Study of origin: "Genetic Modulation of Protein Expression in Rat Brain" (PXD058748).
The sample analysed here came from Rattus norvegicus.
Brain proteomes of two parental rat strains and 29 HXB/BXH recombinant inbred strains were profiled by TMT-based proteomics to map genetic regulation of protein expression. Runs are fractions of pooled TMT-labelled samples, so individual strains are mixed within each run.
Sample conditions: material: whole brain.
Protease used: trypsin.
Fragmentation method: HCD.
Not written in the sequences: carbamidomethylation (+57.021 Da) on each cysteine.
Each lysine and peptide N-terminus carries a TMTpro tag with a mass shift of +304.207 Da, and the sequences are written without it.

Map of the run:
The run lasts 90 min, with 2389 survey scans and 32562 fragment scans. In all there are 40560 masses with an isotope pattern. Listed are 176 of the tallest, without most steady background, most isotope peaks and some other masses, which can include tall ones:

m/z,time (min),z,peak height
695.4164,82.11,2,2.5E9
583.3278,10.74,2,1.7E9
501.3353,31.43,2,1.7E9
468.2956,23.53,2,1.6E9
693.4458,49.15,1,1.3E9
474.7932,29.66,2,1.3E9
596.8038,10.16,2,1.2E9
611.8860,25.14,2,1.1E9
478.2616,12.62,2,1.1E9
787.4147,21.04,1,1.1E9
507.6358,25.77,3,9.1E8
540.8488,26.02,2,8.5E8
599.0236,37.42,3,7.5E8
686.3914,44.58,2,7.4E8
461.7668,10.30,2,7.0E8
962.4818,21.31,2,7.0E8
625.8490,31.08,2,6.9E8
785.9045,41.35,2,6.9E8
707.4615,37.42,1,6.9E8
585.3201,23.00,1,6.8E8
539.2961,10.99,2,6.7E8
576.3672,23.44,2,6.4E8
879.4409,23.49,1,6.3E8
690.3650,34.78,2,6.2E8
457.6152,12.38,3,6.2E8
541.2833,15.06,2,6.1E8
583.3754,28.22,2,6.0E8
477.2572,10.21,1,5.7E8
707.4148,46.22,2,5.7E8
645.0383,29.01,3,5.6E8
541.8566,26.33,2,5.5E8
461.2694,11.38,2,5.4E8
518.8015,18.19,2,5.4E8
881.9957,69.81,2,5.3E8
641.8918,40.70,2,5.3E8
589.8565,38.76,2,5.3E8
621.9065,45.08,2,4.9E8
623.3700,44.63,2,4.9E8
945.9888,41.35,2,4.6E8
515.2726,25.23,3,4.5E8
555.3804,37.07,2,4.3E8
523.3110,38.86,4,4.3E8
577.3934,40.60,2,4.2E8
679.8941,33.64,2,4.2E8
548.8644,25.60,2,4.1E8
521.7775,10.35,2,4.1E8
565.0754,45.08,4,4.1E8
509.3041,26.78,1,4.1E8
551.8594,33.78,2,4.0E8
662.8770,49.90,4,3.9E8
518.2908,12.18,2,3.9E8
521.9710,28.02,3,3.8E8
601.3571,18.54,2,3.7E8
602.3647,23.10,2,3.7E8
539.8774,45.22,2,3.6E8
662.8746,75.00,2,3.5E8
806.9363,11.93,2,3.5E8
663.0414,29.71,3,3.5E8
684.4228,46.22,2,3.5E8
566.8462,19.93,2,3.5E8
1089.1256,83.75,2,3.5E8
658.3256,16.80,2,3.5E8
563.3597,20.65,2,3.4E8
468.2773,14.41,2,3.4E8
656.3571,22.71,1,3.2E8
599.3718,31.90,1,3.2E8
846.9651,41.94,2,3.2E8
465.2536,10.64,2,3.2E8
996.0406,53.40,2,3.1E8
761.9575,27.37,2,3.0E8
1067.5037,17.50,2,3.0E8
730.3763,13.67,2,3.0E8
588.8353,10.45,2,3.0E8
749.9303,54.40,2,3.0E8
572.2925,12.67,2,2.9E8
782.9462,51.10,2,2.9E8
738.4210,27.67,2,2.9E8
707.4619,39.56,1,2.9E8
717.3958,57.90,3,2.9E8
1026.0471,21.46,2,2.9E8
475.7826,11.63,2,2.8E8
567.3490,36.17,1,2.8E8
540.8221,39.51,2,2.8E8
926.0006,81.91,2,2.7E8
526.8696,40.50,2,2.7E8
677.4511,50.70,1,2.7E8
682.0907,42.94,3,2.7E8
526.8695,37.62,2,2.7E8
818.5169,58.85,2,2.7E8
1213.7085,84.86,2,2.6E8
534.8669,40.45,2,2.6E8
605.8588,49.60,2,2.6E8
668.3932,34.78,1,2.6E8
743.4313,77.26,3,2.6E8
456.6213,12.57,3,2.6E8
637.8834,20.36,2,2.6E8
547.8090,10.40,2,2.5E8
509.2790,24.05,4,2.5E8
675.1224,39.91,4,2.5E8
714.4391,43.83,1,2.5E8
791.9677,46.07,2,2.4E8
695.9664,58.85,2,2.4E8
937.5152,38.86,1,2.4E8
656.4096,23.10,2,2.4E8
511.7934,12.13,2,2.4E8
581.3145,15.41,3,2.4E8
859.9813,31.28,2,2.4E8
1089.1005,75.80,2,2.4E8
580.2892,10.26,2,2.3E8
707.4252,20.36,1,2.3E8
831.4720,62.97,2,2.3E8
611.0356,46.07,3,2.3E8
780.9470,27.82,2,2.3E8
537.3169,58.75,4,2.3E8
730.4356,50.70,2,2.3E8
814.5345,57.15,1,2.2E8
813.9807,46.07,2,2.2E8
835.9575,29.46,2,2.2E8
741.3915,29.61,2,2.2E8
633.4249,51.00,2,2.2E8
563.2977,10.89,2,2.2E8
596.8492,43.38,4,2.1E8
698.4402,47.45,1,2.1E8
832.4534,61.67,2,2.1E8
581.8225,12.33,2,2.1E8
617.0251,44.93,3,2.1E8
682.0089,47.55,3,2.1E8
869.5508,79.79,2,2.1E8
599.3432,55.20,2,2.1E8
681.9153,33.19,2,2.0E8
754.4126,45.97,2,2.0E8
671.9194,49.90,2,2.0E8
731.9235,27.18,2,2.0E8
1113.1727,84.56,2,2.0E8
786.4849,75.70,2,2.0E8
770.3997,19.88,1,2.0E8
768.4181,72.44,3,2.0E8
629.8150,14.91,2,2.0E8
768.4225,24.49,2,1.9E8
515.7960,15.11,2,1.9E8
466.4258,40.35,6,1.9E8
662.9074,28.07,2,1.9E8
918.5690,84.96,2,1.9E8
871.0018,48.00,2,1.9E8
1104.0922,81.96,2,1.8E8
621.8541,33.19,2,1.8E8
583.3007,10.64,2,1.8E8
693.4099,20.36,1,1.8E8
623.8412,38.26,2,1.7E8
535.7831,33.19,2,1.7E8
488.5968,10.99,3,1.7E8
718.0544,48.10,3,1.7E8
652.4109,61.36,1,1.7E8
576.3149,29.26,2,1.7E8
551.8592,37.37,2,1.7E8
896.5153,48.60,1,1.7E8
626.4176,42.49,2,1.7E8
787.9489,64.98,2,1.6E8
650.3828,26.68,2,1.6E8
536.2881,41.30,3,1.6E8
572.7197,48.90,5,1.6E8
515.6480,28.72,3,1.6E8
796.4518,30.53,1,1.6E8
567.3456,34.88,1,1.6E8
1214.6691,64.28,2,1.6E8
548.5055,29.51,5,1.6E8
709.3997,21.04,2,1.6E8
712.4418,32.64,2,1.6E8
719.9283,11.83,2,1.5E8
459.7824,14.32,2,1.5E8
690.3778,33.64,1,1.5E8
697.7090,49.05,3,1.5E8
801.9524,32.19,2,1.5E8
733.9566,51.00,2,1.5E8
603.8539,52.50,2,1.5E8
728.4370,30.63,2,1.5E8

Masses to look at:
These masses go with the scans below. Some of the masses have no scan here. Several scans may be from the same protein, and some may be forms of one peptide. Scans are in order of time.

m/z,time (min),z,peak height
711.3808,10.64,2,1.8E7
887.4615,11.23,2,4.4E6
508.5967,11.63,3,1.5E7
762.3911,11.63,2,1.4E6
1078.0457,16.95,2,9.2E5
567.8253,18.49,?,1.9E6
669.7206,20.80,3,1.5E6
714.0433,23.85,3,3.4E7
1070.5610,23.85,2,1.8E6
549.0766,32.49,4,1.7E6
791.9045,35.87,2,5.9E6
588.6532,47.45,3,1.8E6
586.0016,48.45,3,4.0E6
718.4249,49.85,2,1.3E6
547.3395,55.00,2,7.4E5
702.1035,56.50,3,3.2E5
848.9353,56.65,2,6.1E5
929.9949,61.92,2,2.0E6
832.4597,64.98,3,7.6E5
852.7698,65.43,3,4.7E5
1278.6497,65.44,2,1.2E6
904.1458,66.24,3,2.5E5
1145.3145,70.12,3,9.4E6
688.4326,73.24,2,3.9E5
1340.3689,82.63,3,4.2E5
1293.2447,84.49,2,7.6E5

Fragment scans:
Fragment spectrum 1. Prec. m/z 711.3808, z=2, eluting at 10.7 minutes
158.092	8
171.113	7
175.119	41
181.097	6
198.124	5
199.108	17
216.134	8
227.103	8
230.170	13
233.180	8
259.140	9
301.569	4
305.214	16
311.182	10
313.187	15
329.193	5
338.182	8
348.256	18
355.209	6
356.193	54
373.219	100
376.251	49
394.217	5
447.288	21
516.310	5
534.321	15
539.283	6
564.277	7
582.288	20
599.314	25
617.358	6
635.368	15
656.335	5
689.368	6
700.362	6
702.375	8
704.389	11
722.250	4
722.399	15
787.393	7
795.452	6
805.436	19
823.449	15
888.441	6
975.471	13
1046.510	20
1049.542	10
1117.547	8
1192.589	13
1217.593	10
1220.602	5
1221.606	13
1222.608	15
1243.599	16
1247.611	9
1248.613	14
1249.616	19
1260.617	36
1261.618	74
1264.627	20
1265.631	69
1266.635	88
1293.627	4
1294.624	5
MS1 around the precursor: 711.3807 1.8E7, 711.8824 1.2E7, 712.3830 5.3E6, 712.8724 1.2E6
Peaks accounted for: 158.092 -> y1-NH3, 171.113 -> internal TP-CO, 175.119 -> y1, 181.097 -> internal TP-H2O, 199.108 -> internal TP, 227.103 -> internal PE, 259.140 -> y2-NH3, 305.214 -> whole tag, 348.256 -> a1, 355.209 -> y3-H2O, 356.193 -> y3-NH3, 373.219 -> y3, 376.251 -> b1, 447.288 -> b2, 516.310 -> b3-H2O, 534.321 -> b3, 582.288 -> y5-NH3, 599.314 -> y5, 617.358 -> b4-H2O, 635.368 -> b4, 700.362 -> y6, 702.375 -> precursor-H2O^2+, 704.389 -> b5-H2O, 722.399 -> b5, 787.393 -> y7, 795.452 -> a6, 805.436 -> b6-H2O, 823.449 -> b6, 888.441 -> y8, 975.471 -> y9, 1046.510 -> y10, 1049.542 -> b8
Leading candidate: AASTSTPEPTR [99%]

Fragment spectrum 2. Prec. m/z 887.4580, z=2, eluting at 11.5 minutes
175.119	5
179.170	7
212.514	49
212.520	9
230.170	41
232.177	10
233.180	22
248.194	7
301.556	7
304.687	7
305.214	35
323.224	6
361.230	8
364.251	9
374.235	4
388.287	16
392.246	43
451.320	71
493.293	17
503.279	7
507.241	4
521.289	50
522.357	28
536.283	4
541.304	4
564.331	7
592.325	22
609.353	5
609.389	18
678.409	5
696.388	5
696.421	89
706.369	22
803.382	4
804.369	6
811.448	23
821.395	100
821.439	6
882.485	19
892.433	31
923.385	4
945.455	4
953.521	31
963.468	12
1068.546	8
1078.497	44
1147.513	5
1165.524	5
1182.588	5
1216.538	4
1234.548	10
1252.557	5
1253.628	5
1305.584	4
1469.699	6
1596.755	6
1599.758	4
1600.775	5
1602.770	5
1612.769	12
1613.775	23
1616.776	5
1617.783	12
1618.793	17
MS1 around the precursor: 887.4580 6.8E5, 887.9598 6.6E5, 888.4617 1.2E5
Peaks accounted for: 305.214 -> whole tag, 364.251 -> a1, 392.246 -> b1, 451.320 -> y1, 493.293 -> a2, 503.279 -> b2-H2O, 521.289 -> b2, 522.357 -> y2, 564.331 -> a3, 592.325 -> b3, 609.389 -> y3, 678.409 -> y4-H2O, 696.421 -> y4, 706.369 -> b4, 803.382 -> b5-H2O, 804.369 -> b5-NH3, 811.448 -> y5, 821.395 -> b5, 882.485 -> y6, 892.433 -> b6, 945.455 -> b7-H2O, 953.521 -> y7, 963.468 -> b7, 1068.546 -> y8, 1078.497 -> b8, 1147.513 -> b9-H2O, 1165.524 -> b9, 1182.588 -> y9, 1234.548 -> b10-H2O, 1252.557 -> b10, 1253.628 -> y10, 1305.584 -> b11-H2O
Leading candidate: SEANDAADSSAK [99%]

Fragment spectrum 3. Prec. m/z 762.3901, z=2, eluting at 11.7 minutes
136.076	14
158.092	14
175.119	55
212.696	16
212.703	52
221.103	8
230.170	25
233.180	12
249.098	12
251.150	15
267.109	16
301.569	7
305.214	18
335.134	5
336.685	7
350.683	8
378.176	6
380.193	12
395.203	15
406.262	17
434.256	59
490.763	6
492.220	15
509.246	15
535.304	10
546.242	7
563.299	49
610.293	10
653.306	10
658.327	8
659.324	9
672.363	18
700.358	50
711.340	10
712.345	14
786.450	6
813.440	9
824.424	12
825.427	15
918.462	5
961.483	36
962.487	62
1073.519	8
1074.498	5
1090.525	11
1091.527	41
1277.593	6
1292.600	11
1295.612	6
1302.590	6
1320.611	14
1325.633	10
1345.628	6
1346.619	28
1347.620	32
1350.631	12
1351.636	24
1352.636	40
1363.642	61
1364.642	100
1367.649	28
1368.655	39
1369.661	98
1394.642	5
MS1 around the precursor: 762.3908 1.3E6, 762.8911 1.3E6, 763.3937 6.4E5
Peaks accounted for: 136.076 -> immonium Y, 158.092 -> y1-NH3, 175.119 -> y1, 305.214 -> whole tag, 335.134 -> internal NGY, 378.176 -> y3-NH3, 380.193 -> internal EHL, 395.203 -> y3, 406.262 -> a1, 434.256 -> b1, 492.220 -> y4-NH3, 509.246 -> y4, 535.304 -> a2, 563.299 -> b2, 610.293 -> y5, 672.363 -> a3, 700.358 -> b3, 711.340 -> y6, 813.440 -> b4, 824.424 -> y7, 961.483 -> y8, 1090.525 -> y9
Leading candidate: EEHLTTNGYR [99%]

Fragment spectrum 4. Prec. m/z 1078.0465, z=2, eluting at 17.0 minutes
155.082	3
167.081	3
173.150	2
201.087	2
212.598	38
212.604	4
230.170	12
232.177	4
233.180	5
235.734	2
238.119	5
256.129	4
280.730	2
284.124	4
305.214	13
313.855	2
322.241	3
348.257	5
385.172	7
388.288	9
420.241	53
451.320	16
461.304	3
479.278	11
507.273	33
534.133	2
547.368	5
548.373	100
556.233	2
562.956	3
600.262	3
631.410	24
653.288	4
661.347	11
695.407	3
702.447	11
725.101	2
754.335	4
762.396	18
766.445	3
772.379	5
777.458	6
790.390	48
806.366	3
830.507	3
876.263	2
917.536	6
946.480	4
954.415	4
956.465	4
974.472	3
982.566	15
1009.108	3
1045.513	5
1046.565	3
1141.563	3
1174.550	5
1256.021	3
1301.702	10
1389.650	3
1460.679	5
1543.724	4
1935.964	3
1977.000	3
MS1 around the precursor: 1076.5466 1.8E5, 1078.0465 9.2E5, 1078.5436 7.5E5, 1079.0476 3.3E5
Peaks accounted for: 155.082 -> internal PG, 201.087 -> internal AE, 238.119 -> internal PSA-H2O, 256.129 -> internal PSA, 284.124 -> internal PGE, 305.214 -> whole tag, 385.172 -> internal EPSA, 420.241 -> b1, 451.320 -> y1, 479.278 -> a2, 507.273 -> b2, 548.373 -> y2, 600.262 -> internal PSAESQ, 631.410 -> y3-CH4SO, 661.347 -> b4, 695.407 -> y3, 702.447 -> y4-CH4SO, 762.396 -> a5, 766.445 -> y4, 772.379 -> b5-H2O, 790.390 -> b5, 830.507 -> y5-CH4SO, 917.536 -> y6-CH4SO, 946.480 -> a7, 956.465 -> b7-H2O, 974.472 -> b7, 1045.513 -> b8, 1174.550 -> b9, 1301.702 -> y10-CH4SO, 1389.650 -> b11, 1460.679 -> b12, 1543.724 -> b13-CH4SO
Leading candidate: DSPGEPSAESQAM(ox)PK [99%]

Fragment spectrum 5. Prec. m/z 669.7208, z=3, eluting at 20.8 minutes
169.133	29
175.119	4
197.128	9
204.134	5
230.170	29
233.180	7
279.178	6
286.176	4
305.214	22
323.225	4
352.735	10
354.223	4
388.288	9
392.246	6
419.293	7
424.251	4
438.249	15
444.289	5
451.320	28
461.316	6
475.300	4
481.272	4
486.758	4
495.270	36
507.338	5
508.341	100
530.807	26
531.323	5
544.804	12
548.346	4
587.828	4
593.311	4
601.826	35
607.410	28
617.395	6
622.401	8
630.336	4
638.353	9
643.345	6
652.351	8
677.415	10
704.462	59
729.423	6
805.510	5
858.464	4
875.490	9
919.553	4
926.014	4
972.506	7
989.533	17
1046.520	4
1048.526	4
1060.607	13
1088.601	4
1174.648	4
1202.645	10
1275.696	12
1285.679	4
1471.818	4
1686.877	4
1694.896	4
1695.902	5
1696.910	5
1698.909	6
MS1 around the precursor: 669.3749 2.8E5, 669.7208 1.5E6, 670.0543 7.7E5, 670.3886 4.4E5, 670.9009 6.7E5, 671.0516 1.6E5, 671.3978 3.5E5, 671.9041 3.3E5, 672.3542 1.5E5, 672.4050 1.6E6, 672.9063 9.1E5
Peaks accounted for: 169.133 -> internal PV-CO, 197.128 -> internal PV, 305.214 -> whole tag, 352.735 -> y4^2+, 438.249 -> b5^2+, 451.320 -> y1, 461.316 -> b1, 486.758 -> b6-NH3^2+, 495.270 -> b6^2+, 508.341 -> y2, 531.323 -> b2-NH3, 544.804 -> b7^2+, 548.346 -> b2, 593.311 -> b8-NH3^2+, 601.826 -> b8^2+, 607.410 -> y3, 643.345 -> b9-H2O^2+, 652.351 -> b9^2+, 704.462 -> y4, 729.423 -> b4-NH3, 805.510 -> y5, 858.464 -> b5-NH3, 875.490 -> b5, 919.553 -> y6, 972.506 -> b6-NH3, 989.533 -> b6, 1060.607 -> a7, 1088.601 -> b7, 1174.648 -> a8, 1202.645 -> b8, 1285.679 -> b9-H2O
Leading candidate: RSPTENVNTPVGK [99%]

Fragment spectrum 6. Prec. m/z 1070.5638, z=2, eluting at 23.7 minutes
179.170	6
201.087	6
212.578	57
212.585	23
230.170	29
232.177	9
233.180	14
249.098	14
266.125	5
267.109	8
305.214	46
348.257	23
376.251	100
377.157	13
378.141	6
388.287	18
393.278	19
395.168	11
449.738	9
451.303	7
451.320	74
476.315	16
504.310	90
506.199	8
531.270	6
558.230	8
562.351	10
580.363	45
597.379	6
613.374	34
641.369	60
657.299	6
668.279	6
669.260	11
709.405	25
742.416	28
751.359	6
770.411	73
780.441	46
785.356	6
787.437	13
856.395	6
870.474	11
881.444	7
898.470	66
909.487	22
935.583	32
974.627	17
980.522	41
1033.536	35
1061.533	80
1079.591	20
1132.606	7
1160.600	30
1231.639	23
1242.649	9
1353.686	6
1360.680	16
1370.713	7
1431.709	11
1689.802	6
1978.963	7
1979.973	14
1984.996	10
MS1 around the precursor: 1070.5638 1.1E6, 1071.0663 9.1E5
Peaks accounted for: 201.087 -> internal AE, 249.098 -> internal HE-H2O, 266.125 -> internal QH, 267.109 -> internal HE, 305.214 -> whole tag, 348.257 -> a1, 376.251 -> b1, 377.157 -> internal QHE-H2O, 395.168 -> internal QHE, 451.320 -> y1, 476.315 -> a2, 504.310 -> b2, 531.270 -> b6^2+, 558.230 -> internal HEQY, 562.351 -> y2-H2O, 580.363 -> y2, 613.374 -> a3, 641.369 -> b3, 709.405 -> y3, 742.416 -> a4, 770.411 -> b4, 780.441 -> y4, 870.474 -> a5, 881.444 -> b5-NH3, 898.470 -> b5, 909.487 -> y5, 980.522 -> y6, 1033.536 -> a6, 1061.533 -> b6, 1079.591 -> y7, 1132.606 -> a7, 1160.600 -> b7, 1231.639 -> b8, 1242.649 -> y8, 1353.686 -> y9-NH3, 1360.680 -> b9, 1370.713 -> y9, 1431.709 -> b10, 1689.802 -> b12
Leading candidate: AQHEQYVAEAEEK [99%]

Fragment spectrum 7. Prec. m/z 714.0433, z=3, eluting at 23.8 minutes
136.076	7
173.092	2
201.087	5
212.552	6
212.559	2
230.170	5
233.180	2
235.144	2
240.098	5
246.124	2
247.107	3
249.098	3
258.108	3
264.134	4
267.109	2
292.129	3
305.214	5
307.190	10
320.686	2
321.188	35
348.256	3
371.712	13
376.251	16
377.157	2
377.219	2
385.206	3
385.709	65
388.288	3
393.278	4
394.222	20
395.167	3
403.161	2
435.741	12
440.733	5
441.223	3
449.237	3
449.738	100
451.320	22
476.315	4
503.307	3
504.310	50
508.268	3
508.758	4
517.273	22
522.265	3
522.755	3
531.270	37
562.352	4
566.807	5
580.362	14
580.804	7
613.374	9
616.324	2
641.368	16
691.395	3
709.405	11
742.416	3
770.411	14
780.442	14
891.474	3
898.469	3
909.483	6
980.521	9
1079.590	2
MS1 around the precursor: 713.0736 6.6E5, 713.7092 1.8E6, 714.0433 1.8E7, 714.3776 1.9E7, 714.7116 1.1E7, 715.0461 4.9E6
Same neutral mass as scan 6, at another charge and at about the same time. Shared peaks include that scan's b6^2+, y1, y2, y3, y4, y5, y6 and y7.
Peaks accounted for: 136.076 -> immonium Y, 173.092 -> internal AE-CO, 201.087 -> internal AE, 240.098 -> internal EQ-H2O, 249.098 -> internal HE-H2O, 258.108 -> internal EQ, 264.134 -> internal QY-CO, 267.109 -> internal HE, 292.129 -> internal QY, 305.214 -> whole tag, 321.188 -> b3^2+, 348.256 -> a1, 376.251 -> b1, 377.157 -> internal QHE-H2O, 385.709 -> b4^2+, 395.167 -> internal QHE, 440.733 -> b5-H2O^2+, 441.223 -> b5-NH3^2+, 449.738 -> b5^2+, 451.320 -> y1, 476.315 -> a2, 504.310 -> b2, 522.265 -> b6-H2O^2+, 522.755 -> b6-NH3^2+, 531.270 -> b6^2+, 562.352 -> y2-H2O, 580.362 -> y2, 580.804 -> b7^2+, 613.374 -> a3, 616.324 -> b8^2+, 641.368 -> b3, 691.395 -> y3-H2O, 709.405 -> y3, 742.416 -> a4, 770.411 -> b4, 780.442 -> y4, 891.474 -> y5-H2O, 898.469 -> b5, 909.483 -> y5, 980.521 -> y6, 1079.590 -> y7
Leading candidate: AQHEQYVAEAEEK [99%]

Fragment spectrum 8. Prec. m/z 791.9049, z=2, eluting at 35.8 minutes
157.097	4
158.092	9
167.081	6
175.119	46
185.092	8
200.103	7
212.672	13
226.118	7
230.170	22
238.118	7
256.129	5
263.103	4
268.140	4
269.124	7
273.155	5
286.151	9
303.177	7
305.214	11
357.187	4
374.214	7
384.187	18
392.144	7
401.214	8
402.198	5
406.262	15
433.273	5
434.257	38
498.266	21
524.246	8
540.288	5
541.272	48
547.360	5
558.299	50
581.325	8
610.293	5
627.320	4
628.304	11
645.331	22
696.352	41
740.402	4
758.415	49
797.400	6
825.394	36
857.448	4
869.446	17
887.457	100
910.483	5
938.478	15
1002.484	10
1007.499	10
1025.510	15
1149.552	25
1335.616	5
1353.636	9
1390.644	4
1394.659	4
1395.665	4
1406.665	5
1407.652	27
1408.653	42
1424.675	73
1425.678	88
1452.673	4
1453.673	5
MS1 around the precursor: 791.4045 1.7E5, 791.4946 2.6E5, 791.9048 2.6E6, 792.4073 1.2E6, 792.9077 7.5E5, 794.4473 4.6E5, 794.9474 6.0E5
Peaks accounted for: 157.097 -> internal SP-CO, 158.092 -> y1-NH3, 167.081 -> internal SP-H2O, 175.119 -> y1, 185.092 -> internal SP, 200.103 -> internal AQ, 238.118 -> internal PSA-H2O, 256.129 -> internal PSA, 263.103 -> internal FD, 286.151 -> y2-NH3, 303.177 -> y2, 305.214 -> whole tag, 357.187 -> y3-NH3, 374.214 -> y3, 384.187 -> internal PSAQ, 392.144 -> internal FDE, 406.262 -> a1, 434.257 -> b1, 540.288 -> y5-H2O, 541.272 -> y5-NH3, 558.299 -> y5, 581.325 -> b2, 627.320 -> y6-H2O, 628.304 -> y6-NH3, 645.331 -> y6, 696.352 -> b3, 740.402 -> y7-H2O, 758.415 -> y7, 797.400 -> a4, 825.394 -> b4, 869.446 -> y8-H2O, 887.457 -> y8, 910.483 -> a5, 938.478 -> b5, 1002.484 -> y9, 1007.499 -> b6-H2O, 1025.510 -> b6, 1149.552 -> y10
Leading candidate: EFDELSPSAQR [99%]

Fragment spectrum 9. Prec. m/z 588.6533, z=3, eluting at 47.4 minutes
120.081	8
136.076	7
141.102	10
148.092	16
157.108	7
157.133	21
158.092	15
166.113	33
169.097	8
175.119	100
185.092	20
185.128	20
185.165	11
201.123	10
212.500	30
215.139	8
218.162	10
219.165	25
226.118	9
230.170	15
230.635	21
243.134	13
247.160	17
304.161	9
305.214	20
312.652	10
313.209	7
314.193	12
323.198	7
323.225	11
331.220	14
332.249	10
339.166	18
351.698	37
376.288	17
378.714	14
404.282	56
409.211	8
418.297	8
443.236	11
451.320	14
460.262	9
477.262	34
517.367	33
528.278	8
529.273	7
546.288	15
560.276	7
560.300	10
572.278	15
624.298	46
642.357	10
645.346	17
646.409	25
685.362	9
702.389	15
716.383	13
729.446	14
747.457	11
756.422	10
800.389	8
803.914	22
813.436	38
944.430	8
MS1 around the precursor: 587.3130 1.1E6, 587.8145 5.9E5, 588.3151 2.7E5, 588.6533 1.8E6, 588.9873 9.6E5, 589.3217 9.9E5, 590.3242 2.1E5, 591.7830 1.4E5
Peaks accounted for: 136.076 -> immonium Y, 157.108 -> y1-H2O, 158.092 -> y1-NH3, 175.119 -> y1, 226.118 -> internal PAG, 305.214 -> whole tag, 477.262 -> b2, 560.300 -> b3-CH4SO, 624.298 -> b3, 645.346 -> y5, 716.383 -> y6, 813.436 -> y7
Leading candidate: GDM(ox)ITLPAGIYHR [99%]

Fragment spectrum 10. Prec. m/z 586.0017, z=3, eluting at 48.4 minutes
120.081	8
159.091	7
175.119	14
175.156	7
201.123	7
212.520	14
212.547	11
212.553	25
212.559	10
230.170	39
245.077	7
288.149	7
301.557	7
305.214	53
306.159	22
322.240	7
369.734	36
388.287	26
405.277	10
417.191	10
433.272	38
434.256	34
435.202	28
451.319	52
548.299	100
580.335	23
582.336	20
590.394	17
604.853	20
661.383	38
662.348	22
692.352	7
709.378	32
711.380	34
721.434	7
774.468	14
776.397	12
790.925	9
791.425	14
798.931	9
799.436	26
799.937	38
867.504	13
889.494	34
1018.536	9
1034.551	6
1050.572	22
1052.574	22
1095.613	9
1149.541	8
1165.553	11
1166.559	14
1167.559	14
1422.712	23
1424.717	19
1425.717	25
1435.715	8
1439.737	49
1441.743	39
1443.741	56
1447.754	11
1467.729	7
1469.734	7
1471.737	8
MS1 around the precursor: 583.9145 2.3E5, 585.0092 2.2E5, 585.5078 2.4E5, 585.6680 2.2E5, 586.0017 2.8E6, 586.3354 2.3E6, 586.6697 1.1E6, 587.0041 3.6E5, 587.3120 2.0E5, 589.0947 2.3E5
Peaks accounted for: 305.214 -> whole tag, 369.734 -> y3^2+, 405.277 -> a1, 417.191 -> internal EMR, 433.272 -> b1, 434.256 -> y4^2+, 451.319 -> y1, 548.299 -> b2, 590.394 -> y2-NH3, 604.853 -> y7^2+, 661.383 -> b3, 721.434 -> y3-NH3, 774.468 -> b4, 867.504 -> y4, 889.494 -> b5, 1018.536 -> b6, 1095.613 -> y6
Leading candidate: QDILDEMRK [99%]

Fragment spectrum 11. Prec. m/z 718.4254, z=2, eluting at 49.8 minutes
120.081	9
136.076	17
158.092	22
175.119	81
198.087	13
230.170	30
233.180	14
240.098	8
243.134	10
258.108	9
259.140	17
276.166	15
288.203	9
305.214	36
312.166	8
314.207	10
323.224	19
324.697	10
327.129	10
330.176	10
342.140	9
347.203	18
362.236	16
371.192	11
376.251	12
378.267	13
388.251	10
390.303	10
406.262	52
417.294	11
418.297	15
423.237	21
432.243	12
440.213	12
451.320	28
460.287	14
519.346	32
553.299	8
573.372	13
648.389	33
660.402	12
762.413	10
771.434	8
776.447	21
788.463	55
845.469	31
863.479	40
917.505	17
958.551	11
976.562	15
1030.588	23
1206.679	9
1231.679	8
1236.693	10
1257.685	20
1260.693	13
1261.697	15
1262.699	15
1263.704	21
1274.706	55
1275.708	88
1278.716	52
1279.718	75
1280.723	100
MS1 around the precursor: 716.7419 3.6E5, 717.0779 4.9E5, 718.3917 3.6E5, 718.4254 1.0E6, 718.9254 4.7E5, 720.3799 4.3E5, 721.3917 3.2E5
Peaks accounted for: 158.092 -> y1-NH3, 175.119 -> y1, 259.140 -> y2-NH3, 276.166 -> y2, 305.214 -> whole tag, 314.207 -> internal SLL, 330.176 -> y3-NH3, 347.203 -> y3, 371.192 -> internal IEQ, 378.267 -> a1, 406.262 -> b1, 460.287 -> y4, 519.346 -> b2, 573.372 -> y5, 648.389 -> b3, 660.402 -> y6, 771.434 -> y7-NH3, 776.447 -> b4, 788.463 -> y7, 845.469 -> b5-H2O, 863.479 -> b5, 917.505 -> y8, 958.551 -> b6-H2O, 976.562 -> b6, 1030.588 -> y9
Leading candidate: TIEQSLLATR [99%]

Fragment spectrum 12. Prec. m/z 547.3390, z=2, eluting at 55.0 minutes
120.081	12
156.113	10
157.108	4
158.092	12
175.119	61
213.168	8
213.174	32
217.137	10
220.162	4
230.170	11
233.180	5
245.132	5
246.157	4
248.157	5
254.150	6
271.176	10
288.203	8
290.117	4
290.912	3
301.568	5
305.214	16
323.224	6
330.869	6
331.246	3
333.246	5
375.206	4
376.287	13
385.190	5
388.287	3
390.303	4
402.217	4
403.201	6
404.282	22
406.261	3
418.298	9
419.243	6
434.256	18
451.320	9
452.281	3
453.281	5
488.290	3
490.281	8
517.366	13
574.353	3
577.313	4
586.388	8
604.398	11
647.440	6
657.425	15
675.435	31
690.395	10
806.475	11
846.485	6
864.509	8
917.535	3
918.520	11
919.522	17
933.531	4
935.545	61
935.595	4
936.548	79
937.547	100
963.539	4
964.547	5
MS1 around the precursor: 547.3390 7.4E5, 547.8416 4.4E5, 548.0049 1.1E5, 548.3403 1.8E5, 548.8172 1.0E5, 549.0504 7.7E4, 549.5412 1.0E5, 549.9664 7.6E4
Peaks accounted for: 157.108 -> y1-H2O, 158.092 -> y1-NH3, 175.119 -> y1, 271.176 -> y2-NH3, 288.203 -> y2, 290.117 -> internal SAM, 305.214 -> whole tag, 376.287 -> a1, 402.217 -> y3-NH3, 403.201 -> internal LSAM, 404.282 -> b1, 419.243 -> y3, 490.281 -> y4, 517.366 -> b2, 577.313 -> y5, 586.388 -> b3-H2O, 604.398 -> b3, 647.440 -> a4, 657.425 -> b4-H2O, 675.435 -> b4, 690.395 -> y6, 806.475 -> b5
Leading candidate: VLSAMIR [90%]

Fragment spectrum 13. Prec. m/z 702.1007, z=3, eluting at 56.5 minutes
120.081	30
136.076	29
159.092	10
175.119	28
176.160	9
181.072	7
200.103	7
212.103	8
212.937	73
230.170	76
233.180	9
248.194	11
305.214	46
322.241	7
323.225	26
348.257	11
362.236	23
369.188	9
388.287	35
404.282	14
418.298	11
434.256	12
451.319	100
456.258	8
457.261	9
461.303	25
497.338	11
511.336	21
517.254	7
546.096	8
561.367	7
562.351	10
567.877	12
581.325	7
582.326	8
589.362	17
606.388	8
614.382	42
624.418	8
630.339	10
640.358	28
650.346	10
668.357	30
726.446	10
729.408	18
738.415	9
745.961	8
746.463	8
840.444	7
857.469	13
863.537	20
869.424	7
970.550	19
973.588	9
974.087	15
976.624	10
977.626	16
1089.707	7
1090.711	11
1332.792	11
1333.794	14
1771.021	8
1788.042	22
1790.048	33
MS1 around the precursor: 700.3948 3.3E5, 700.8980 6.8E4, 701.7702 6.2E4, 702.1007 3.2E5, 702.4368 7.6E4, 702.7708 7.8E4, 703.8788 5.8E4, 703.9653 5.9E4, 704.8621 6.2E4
Peaks accounted for: 136.076 -> immonium Y, 305.214 -> whole tag, 362.236 -> b1, 451.319 -> y1, 461.303 -> b2, 511.336 -> b4^2+, 561.367 -> a3, 567.877 -> b5^2+, 589.362 -> b3, 614.382 -> y2, 624.418 -> b6^2+, 729.408 -> y3, 745.961 -> b8^2+, 746.463 -> b8^2+ isotope, 840.444 -> y4-NH3, 857.469 -> y4, 970.550 -> y5
Leading candidate: GVQKILQDYK [99%]

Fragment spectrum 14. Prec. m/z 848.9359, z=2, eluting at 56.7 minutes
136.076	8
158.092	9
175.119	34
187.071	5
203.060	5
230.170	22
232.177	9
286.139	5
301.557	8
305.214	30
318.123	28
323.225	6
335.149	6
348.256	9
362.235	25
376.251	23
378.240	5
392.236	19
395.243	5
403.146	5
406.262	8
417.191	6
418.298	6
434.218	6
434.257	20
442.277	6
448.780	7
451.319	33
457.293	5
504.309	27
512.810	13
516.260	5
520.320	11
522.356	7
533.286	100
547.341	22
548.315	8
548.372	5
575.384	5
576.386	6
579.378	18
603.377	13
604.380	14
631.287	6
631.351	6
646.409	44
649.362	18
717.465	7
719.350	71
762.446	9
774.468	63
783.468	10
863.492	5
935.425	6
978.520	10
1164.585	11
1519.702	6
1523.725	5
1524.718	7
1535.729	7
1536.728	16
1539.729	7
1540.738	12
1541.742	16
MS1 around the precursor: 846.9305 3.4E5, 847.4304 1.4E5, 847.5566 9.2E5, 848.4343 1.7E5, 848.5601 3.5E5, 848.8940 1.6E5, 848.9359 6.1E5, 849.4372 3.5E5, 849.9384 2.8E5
Peaks accounted for: 158.092 -> y1-NH3, 175.119 -> y1, 286.139 -> internal ADV, 305.214 -> whole tag, 318.123 -> y2-NH3, 335.149 -> y2, 362.235 -> b1, 403.146 -> internal TDAD, 417.191 -> y3-NH3, 434.218 -> y3, 516.260 -> y4-NH3, 520.320 -> a2, 533.286 -> y4, 548.315 -> b2, 631.287 -> y5-NH3, 631.351 -> b3-H2O, 649.362 -> b3, 719.350 -> y6, 762.446 -> b4, 863.492 -> b5, 935.425 -> y8, 978.520 -> b6, 1164.585 -> b8
Leading candidate: GWTLTDADVVCR [99%]

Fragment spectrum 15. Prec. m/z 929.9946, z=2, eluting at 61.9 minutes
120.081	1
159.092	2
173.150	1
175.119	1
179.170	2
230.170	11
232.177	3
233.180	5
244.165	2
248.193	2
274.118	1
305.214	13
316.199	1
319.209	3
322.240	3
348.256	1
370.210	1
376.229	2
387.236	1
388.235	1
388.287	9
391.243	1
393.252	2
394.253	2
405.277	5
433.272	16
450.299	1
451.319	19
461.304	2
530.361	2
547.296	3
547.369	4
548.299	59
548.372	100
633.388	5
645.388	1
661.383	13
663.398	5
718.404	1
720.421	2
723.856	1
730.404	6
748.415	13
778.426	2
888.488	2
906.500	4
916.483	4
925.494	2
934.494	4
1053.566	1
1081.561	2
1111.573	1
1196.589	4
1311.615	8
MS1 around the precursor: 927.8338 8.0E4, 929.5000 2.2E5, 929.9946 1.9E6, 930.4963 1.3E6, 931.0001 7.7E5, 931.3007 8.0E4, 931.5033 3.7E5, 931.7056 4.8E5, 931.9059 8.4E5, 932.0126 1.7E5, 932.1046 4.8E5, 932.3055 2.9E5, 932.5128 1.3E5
Peaks accounted for: 120.081 -> immonium F, 159.092 -> immonium W, 274.118 -> internal SW, 305.214 -> whole tag, 405.277 -> a1, 433.272 -> b1, 451.319 -> y1, 530.361 -> y2-H2O, 548.299 -> b2, 548.372 -> y2, 633.388 -> a3, 645.388 -> y3-H2O, 661.383 -> b3, 663.398 -> y3, 720.421 -> a4, 730.404 -> b4-H2O, 748.415 -> b4, 778.426 -> y4, 906.500 -> a5, 916.483 -> b5-H2O, 925.494 -> y5, 934.494 -> b5, 1053.566 -> a6, 1081.561 -> b6, 1111.573 -> y6, 1196.589 -> b7, 1311.615 -> b8
Leading candidate: QDISWFDDPK [99%]

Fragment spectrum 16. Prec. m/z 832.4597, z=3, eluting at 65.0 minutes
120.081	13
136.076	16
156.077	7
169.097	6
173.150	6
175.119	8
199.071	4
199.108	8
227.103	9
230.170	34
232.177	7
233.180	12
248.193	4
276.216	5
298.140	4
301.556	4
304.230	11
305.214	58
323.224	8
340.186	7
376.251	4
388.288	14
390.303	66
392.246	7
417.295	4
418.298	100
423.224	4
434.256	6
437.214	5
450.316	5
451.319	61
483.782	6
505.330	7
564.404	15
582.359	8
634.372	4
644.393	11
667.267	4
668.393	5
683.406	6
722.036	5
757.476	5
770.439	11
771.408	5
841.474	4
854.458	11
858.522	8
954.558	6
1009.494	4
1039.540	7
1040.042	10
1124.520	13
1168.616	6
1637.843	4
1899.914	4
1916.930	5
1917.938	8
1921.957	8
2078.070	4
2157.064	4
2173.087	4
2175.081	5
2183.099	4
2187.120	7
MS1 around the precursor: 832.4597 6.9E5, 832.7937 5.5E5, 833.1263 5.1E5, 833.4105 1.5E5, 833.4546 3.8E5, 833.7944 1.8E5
Peaks accounted for: 169.097 -> internal PA, 199.108 -> internal TP, 227.103 -> internal PE, 298.140 -> internal PAE, 305.214 -> whole tag, 340.186 -> internal PEL, 390.303 -> a1, 418.298 -> b1, 451.319 -> y1, 582.359 -> y2, 644.393 -> b3, 683.406 -> y3, 757.476 -> b4, 770.439 -> y4, 771.408 -> b11^2+, 841.474 -> y5, 854.458 -> b13-H2O^2+, 858.522 -> b5, 954.558 -> y6, 1039.540 -> y16^2+, 1040.042 -> y16^2+ isotope, 1637.843 -> y12, 2078.070 -> y16
Leading candidate: LPELTPAERDDLASTMK [99%]

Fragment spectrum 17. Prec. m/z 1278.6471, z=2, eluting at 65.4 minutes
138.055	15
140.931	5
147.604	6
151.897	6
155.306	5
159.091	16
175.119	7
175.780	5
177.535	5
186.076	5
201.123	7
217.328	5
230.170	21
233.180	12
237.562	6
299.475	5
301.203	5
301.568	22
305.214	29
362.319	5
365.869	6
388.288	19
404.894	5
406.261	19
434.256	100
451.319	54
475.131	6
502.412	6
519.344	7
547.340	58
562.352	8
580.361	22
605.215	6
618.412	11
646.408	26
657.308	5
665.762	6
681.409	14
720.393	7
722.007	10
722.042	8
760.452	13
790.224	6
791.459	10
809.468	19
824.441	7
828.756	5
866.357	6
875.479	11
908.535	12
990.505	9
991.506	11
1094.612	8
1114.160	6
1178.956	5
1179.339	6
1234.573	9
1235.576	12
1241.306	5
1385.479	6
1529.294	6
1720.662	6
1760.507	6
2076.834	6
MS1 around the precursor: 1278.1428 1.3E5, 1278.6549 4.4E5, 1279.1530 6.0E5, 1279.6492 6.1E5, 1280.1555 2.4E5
Peaks accounted for: 159.091 -> immonium W, 305.214 -> whole tag, 406.261 -> a1, 434.256 -> b1, 451.319 -> y1, 475.131 -> internal DDED, 519.344 -> a2, 547.340 -> b2, 562.352 -> y2-H2O, 580.361 -> y2, 618.412 -> a3, 646.408 -> b3, 681.409 -> y3, 760.452 -> b4, 791.459 -> y4-H2O, 809.468 -> y4, 875.479 -> b5, 908.535 -> y5, 990.505 -> b6, 991.506 -> b6 isotope, 1094.612 -> y6, 1234.573 -> b8, 1235.576 -> b8 isotope
Leading candidate: ELVNDDEDIDWVQTEK [99%]

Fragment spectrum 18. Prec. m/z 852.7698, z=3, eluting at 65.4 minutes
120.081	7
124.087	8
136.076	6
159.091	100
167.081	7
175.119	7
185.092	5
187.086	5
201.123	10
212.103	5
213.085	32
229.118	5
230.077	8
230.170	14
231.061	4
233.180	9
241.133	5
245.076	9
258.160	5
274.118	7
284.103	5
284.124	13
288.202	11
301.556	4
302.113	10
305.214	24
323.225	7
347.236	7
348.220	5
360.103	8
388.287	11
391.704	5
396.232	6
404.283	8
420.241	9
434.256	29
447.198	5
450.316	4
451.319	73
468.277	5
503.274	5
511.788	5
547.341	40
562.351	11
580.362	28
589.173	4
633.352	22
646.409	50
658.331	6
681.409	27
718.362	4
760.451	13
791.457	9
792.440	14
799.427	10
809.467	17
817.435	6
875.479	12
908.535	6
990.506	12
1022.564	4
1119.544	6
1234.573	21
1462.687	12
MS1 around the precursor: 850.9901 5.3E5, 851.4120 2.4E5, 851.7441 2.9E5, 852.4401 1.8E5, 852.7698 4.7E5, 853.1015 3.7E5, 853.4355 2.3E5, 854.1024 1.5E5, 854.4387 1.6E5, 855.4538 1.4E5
The same neutral mass as scan 17, in a different charge state and at about the same time. Recurring here: that scan's b5, b6, b8, y1, y2, y3, y4 and y5.
Peaks accounted for: 159.091 -> immonium W, 201.123 -> internal DI-CO, 229.118 -> internal DI, 230.077 -> internal ND, 231.061 -> internal DD, 245.076 -> internal DE, 274.118 -> internal DW-CO, 302.113 -> internal DW, 305.214 -> whole tag, 360.103 -> internal DDE, 396.232 -> y4-H2O^2+, 434.256 -> b1, 451.319 -> y1, 547.341 -> b2, 562.351 -> y2-H2O, 580.362 -> y2, 646.409 -> b3, 681.409 -> y3, 760.451 -> b4, 791.457 -> y4-H2O, 792.440 -> y4-NH3, 809.467 -> y4, 875.479 -> b5, 908.535 -> y5, 990.506 -> b6, 1119.544 -> b7, 1234.573 -> b8, 1462.687 -> b10
Leading candidate: ELVNDDEDIDWVQTEK [99%]

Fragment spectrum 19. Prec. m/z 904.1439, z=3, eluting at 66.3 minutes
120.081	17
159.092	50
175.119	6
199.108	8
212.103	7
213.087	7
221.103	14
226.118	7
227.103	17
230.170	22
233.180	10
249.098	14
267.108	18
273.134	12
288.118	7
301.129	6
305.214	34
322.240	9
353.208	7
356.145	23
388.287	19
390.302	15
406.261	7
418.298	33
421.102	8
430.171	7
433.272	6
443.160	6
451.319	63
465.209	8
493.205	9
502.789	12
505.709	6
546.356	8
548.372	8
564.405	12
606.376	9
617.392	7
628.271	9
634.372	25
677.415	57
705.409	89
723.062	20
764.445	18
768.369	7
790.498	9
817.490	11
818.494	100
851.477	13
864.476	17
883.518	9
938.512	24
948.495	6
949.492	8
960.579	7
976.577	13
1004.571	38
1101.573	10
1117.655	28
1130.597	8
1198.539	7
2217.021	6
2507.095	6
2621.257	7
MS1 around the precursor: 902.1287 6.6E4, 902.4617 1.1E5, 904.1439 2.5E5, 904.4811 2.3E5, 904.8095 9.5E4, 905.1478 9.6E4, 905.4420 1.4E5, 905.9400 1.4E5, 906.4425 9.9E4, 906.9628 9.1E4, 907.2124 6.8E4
Peaks accounted for: 159.092 -> immonium W, 199.108 -> internal PE-CO, 227.103 -> internal PE, 249.098 -> internal EH-H2O, 267.108 -> internal EH, 273.134 -> internal HY-CO, 288.118 -> internal SEA, 301.129 -> internal HY, 305.214 -> whole tag, 356.145 -> internal PEE, 390.302 -> a1, 418.298 -> b1, 430.171 -> internal EHY, 451.319 -> y1, 493.205 -> internal PEEH, 606.376 -> a3, 634.372 -> b3, 677.415 -> y3, 705.409 -> b4, 764.445 -> y4, 790.498 -> a5, 818.494 -> b5, 851.477 -> y5, 938.512 -> y6, 976.577 -> a6, 1004.571 -> b6, 1101.573 -> y7, 1117.655 -> b7
Leading candidate: ISEAIWLPEEHYSSSPEK [99%]

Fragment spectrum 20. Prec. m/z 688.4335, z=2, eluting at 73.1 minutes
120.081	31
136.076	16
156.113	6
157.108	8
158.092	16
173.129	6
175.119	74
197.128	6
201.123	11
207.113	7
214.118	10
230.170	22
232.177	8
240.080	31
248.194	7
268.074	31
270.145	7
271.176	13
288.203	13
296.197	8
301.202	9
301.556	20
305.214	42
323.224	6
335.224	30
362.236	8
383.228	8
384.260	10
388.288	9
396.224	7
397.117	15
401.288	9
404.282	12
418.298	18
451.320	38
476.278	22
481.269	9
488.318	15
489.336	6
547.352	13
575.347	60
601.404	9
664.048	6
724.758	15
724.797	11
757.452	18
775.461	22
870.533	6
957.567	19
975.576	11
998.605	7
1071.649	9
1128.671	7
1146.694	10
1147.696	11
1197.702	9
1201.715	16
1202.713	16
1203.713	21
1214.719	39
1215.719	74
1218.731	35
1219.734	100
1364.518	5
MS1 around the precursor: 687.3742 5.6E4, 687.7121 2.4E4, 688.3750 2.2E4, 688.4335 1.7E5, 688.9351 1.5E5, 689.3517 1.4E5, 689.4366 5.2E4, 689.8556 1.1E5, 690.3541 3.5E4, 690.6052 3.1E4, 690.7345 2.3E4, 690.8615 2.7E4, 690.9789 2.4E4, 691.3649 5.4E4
Peaks accounted for: 157.108 -> y1-H2O, 158.092 -> y1-NH3, 175.119 -> y1, 271.176 -> y2-NH3, 288.203 -> y2, 301.202 -> y5^2+, 305.214 -> whole tag, 362.236 -> b1, 384.260 -> y3-NH3, 401.288 -> y3, 476.278 -> b2, 488.318 -> y4, 547.352 -> a3, 575.347 -> b3, 601.404 -> y5, 757.452 -> b5-H2O, 775.461 -> b5, 870.533 -> b6-H2O, 957.567 -> b7-H2O, 975.576 -> b7
Leading candidate: GNVLSLSLLR [99%]

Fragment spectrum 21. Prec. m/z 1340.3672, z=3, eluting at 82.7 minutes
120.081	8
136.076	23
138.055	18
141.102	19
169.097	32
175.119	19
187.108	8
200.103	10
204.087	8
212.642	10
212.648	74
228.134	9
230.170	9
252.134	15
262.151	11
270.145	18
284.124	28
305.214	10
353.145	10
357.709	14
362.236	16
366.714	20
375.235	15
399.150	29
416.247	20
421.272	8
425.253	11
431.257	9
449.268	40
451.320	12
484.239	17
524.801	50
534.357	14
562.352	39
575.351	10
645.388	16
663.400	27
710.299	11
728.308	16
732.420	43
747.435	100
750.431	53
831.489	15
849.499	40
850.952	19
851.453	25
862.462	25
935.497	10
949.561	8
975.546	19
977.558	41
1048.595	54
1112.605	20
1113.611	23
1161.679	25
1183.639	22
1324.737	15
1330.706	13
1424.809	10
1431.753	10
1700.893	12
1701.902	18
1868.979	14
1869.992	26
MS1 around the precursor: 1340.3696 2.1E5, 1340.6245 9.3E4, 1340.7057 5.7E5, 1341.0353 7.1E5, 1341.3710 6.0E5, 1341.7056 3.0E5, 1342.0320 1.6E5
Peaks accounted for: 120.081 -> immonium F, 136.076 -> immonium Y, 141.102 -> internal PA-CO, 169.097 -> internal PA, 175.119 -> y1, 187.108 -> internal SV, 200.103 -> internal QA, 228.134 -> internal VQ, 252.134 -> internal PAT-H2O, 262.151 -> y2, 270.145 -> internal PAT, 284.124 -> internal PAD, 305.214 -> whole tag, 362.236 -> b1, 375.235 -> y3, 399.150 -> internal PADD, 421.272 -> a2, 431.257 -> b2-H2O, 449.268 -> b2, 534.357 -> a3, 562.352 -> b3, 575.351 -> y5, 645.388 -> b4-H2O, 663.400 -> b4, 732.420 -> b5-H2O, 747.435 -> y7, 750.431 -> b5, 831.489 -> b6-H2O, 849.499 -> b6, 850.952 -> y16^2+, 851.453 -> y16^2+ isotope, 862.462 -> y8, 949.561 -> a7, 975.546 -> y9, 977.558 -> b7, 1048.595 -> b8, 1112.605 -> y10, 1113.611 -> y10 isotope, 1161.679 -> b9, 1183.639 -> y11, 1324.737 -> b10, 1330.706 -> y12, 1431.753 -> y13, 1700.893 -> y16, 1701.902 -> y16 isotope, 1868.979 -> y18, 1869.992 -> y18 isotope
Leading candidate: GSITSVQAIYVPADDLTDPAPATTFAHLDATTVLSR [99%]

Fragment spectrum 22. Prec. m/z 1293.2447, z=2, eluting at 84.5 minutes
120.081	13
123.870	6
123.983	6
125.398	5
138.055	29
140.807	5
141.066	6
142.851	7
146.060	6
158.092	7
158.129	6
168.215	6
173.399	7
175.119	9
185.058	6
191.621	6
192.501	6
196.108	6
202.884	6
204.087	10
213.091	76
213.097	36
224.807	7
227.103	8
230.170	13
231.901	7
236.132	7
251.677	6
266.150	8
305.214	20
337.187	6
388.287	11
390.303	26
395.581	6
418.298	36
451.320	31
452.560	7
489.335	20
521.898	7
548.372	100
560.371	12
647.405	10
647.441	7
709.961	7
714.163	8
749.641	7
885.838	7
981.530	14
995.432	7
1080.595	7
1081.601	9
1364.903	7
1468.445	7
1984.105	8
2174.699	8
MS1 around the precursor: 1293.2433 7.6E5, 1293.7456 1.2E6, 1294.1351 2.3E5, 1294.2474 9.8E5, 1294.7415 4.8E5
Peaks accounted for: 120.081 -> immonium F, 305.214 -> whole tag, 390.303 -> a1, 418.298 -> b1, 451.320 -> y1, 489.335 -> b2, 548.372 -> y2, 560.371 -> b3, 647.405 -> b4, 647.441 -> y3, 981.530 -> b7, 1080.595 -> b8, 1081.601 -> b8 isotope
Leading candidate: IAASYGNVISVFEPVSVPK [99%]

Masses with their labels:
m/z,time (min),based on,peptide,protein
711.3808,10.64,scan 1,AASTSTPEPTR,Enah
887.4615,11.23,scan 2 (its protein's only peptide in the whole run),SEANDAADSSAK,Casc3 (rests on one peptide)
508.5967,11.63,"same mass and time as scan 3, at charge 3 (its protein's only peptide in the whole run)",EEHLTTNGYR,Sort1 (rests on one peptide)
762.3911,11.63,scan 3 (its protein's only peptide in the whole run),EEHLTTNGYR,Sort1 (rests on one peptide)
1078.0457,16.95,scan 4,DSPGEPSAESQAM(ox)PK,Ppp1r9a
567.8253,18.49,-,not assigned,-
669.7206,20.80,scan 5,RSPTENVNTPVGK,Madd
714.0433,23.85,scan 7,AQHEQYVAEAEEK,Clip2
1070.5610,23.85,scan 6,AQHEQYVAEAEEK,Clip2
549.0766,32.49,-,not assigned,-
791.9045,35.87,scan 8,EFDELSPSAQR,Atp2a2
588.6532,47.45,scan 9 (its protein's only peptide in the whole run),GDM(ox)ITLPAGIYHR,Adi1 (rests on one peptide)
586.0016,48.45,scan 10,QDILDEMRK,Enah
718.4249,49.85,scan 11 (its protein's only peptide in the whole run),TIEQSLLATR,Abtb3 (rests on one peptide)
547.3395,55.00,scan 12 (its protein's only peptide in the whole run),VLSAMIR,Dnph1 (rests on one peptide)
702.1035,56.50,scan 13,GVQKILQDYK,Atp5f1b
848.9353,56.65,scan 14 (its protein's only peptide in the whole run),GWTLTDADVVCR,Cd163 (rests on one peptide)
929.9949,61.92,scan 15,QDISWFDDPK,Abcb1a
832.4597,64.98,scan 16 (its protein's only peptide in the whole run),LPELTPAERDDLASTMK,Galt (rests on one peptide)
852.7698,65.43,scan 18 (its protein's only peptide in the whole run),ELVNDDEDIDWVQTEK,Prkci (rests on one peptide)
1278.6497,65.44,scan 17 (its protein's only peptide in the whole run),ELVNDDEDIDWVQTEK,Prkci (rests on one peptide)
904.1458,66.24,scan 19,ISEAIWLPEEHYSSSPEK,Dmxl1
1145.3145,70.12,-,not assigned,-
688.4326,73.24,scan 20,GNVLSLSLLR,Man2c1
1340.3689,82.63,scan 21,GSITSVQAIYVPADDLTDPAPATTFAHLDATTVLSR,Atp5f1b
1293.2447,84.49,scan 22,IAASYGNVISVFEPVSVPK,Dmxl1

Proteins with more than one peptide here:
- Scans 1 and 10: 2 peptides of ENAH, actin regulator (Enah, A0A8I6GMP8). These scans cover residues 721-731 and 776-784 of its 807 residues.
- Scans 13 and 21: 2 peptides of ATP synthase F(1) complex catalytic subunit beta, mitochondrial (Atp5f1b, P10719). These scans cover residues 352-387 and 423-432 of its 529 residues.
- Scans 19 and 22: 2 peptides of DmX-like protein 1 (Dmxl1, A0A8I5ZU67). These scans cover residues 72-90 and 904-921 of its 3064 residues.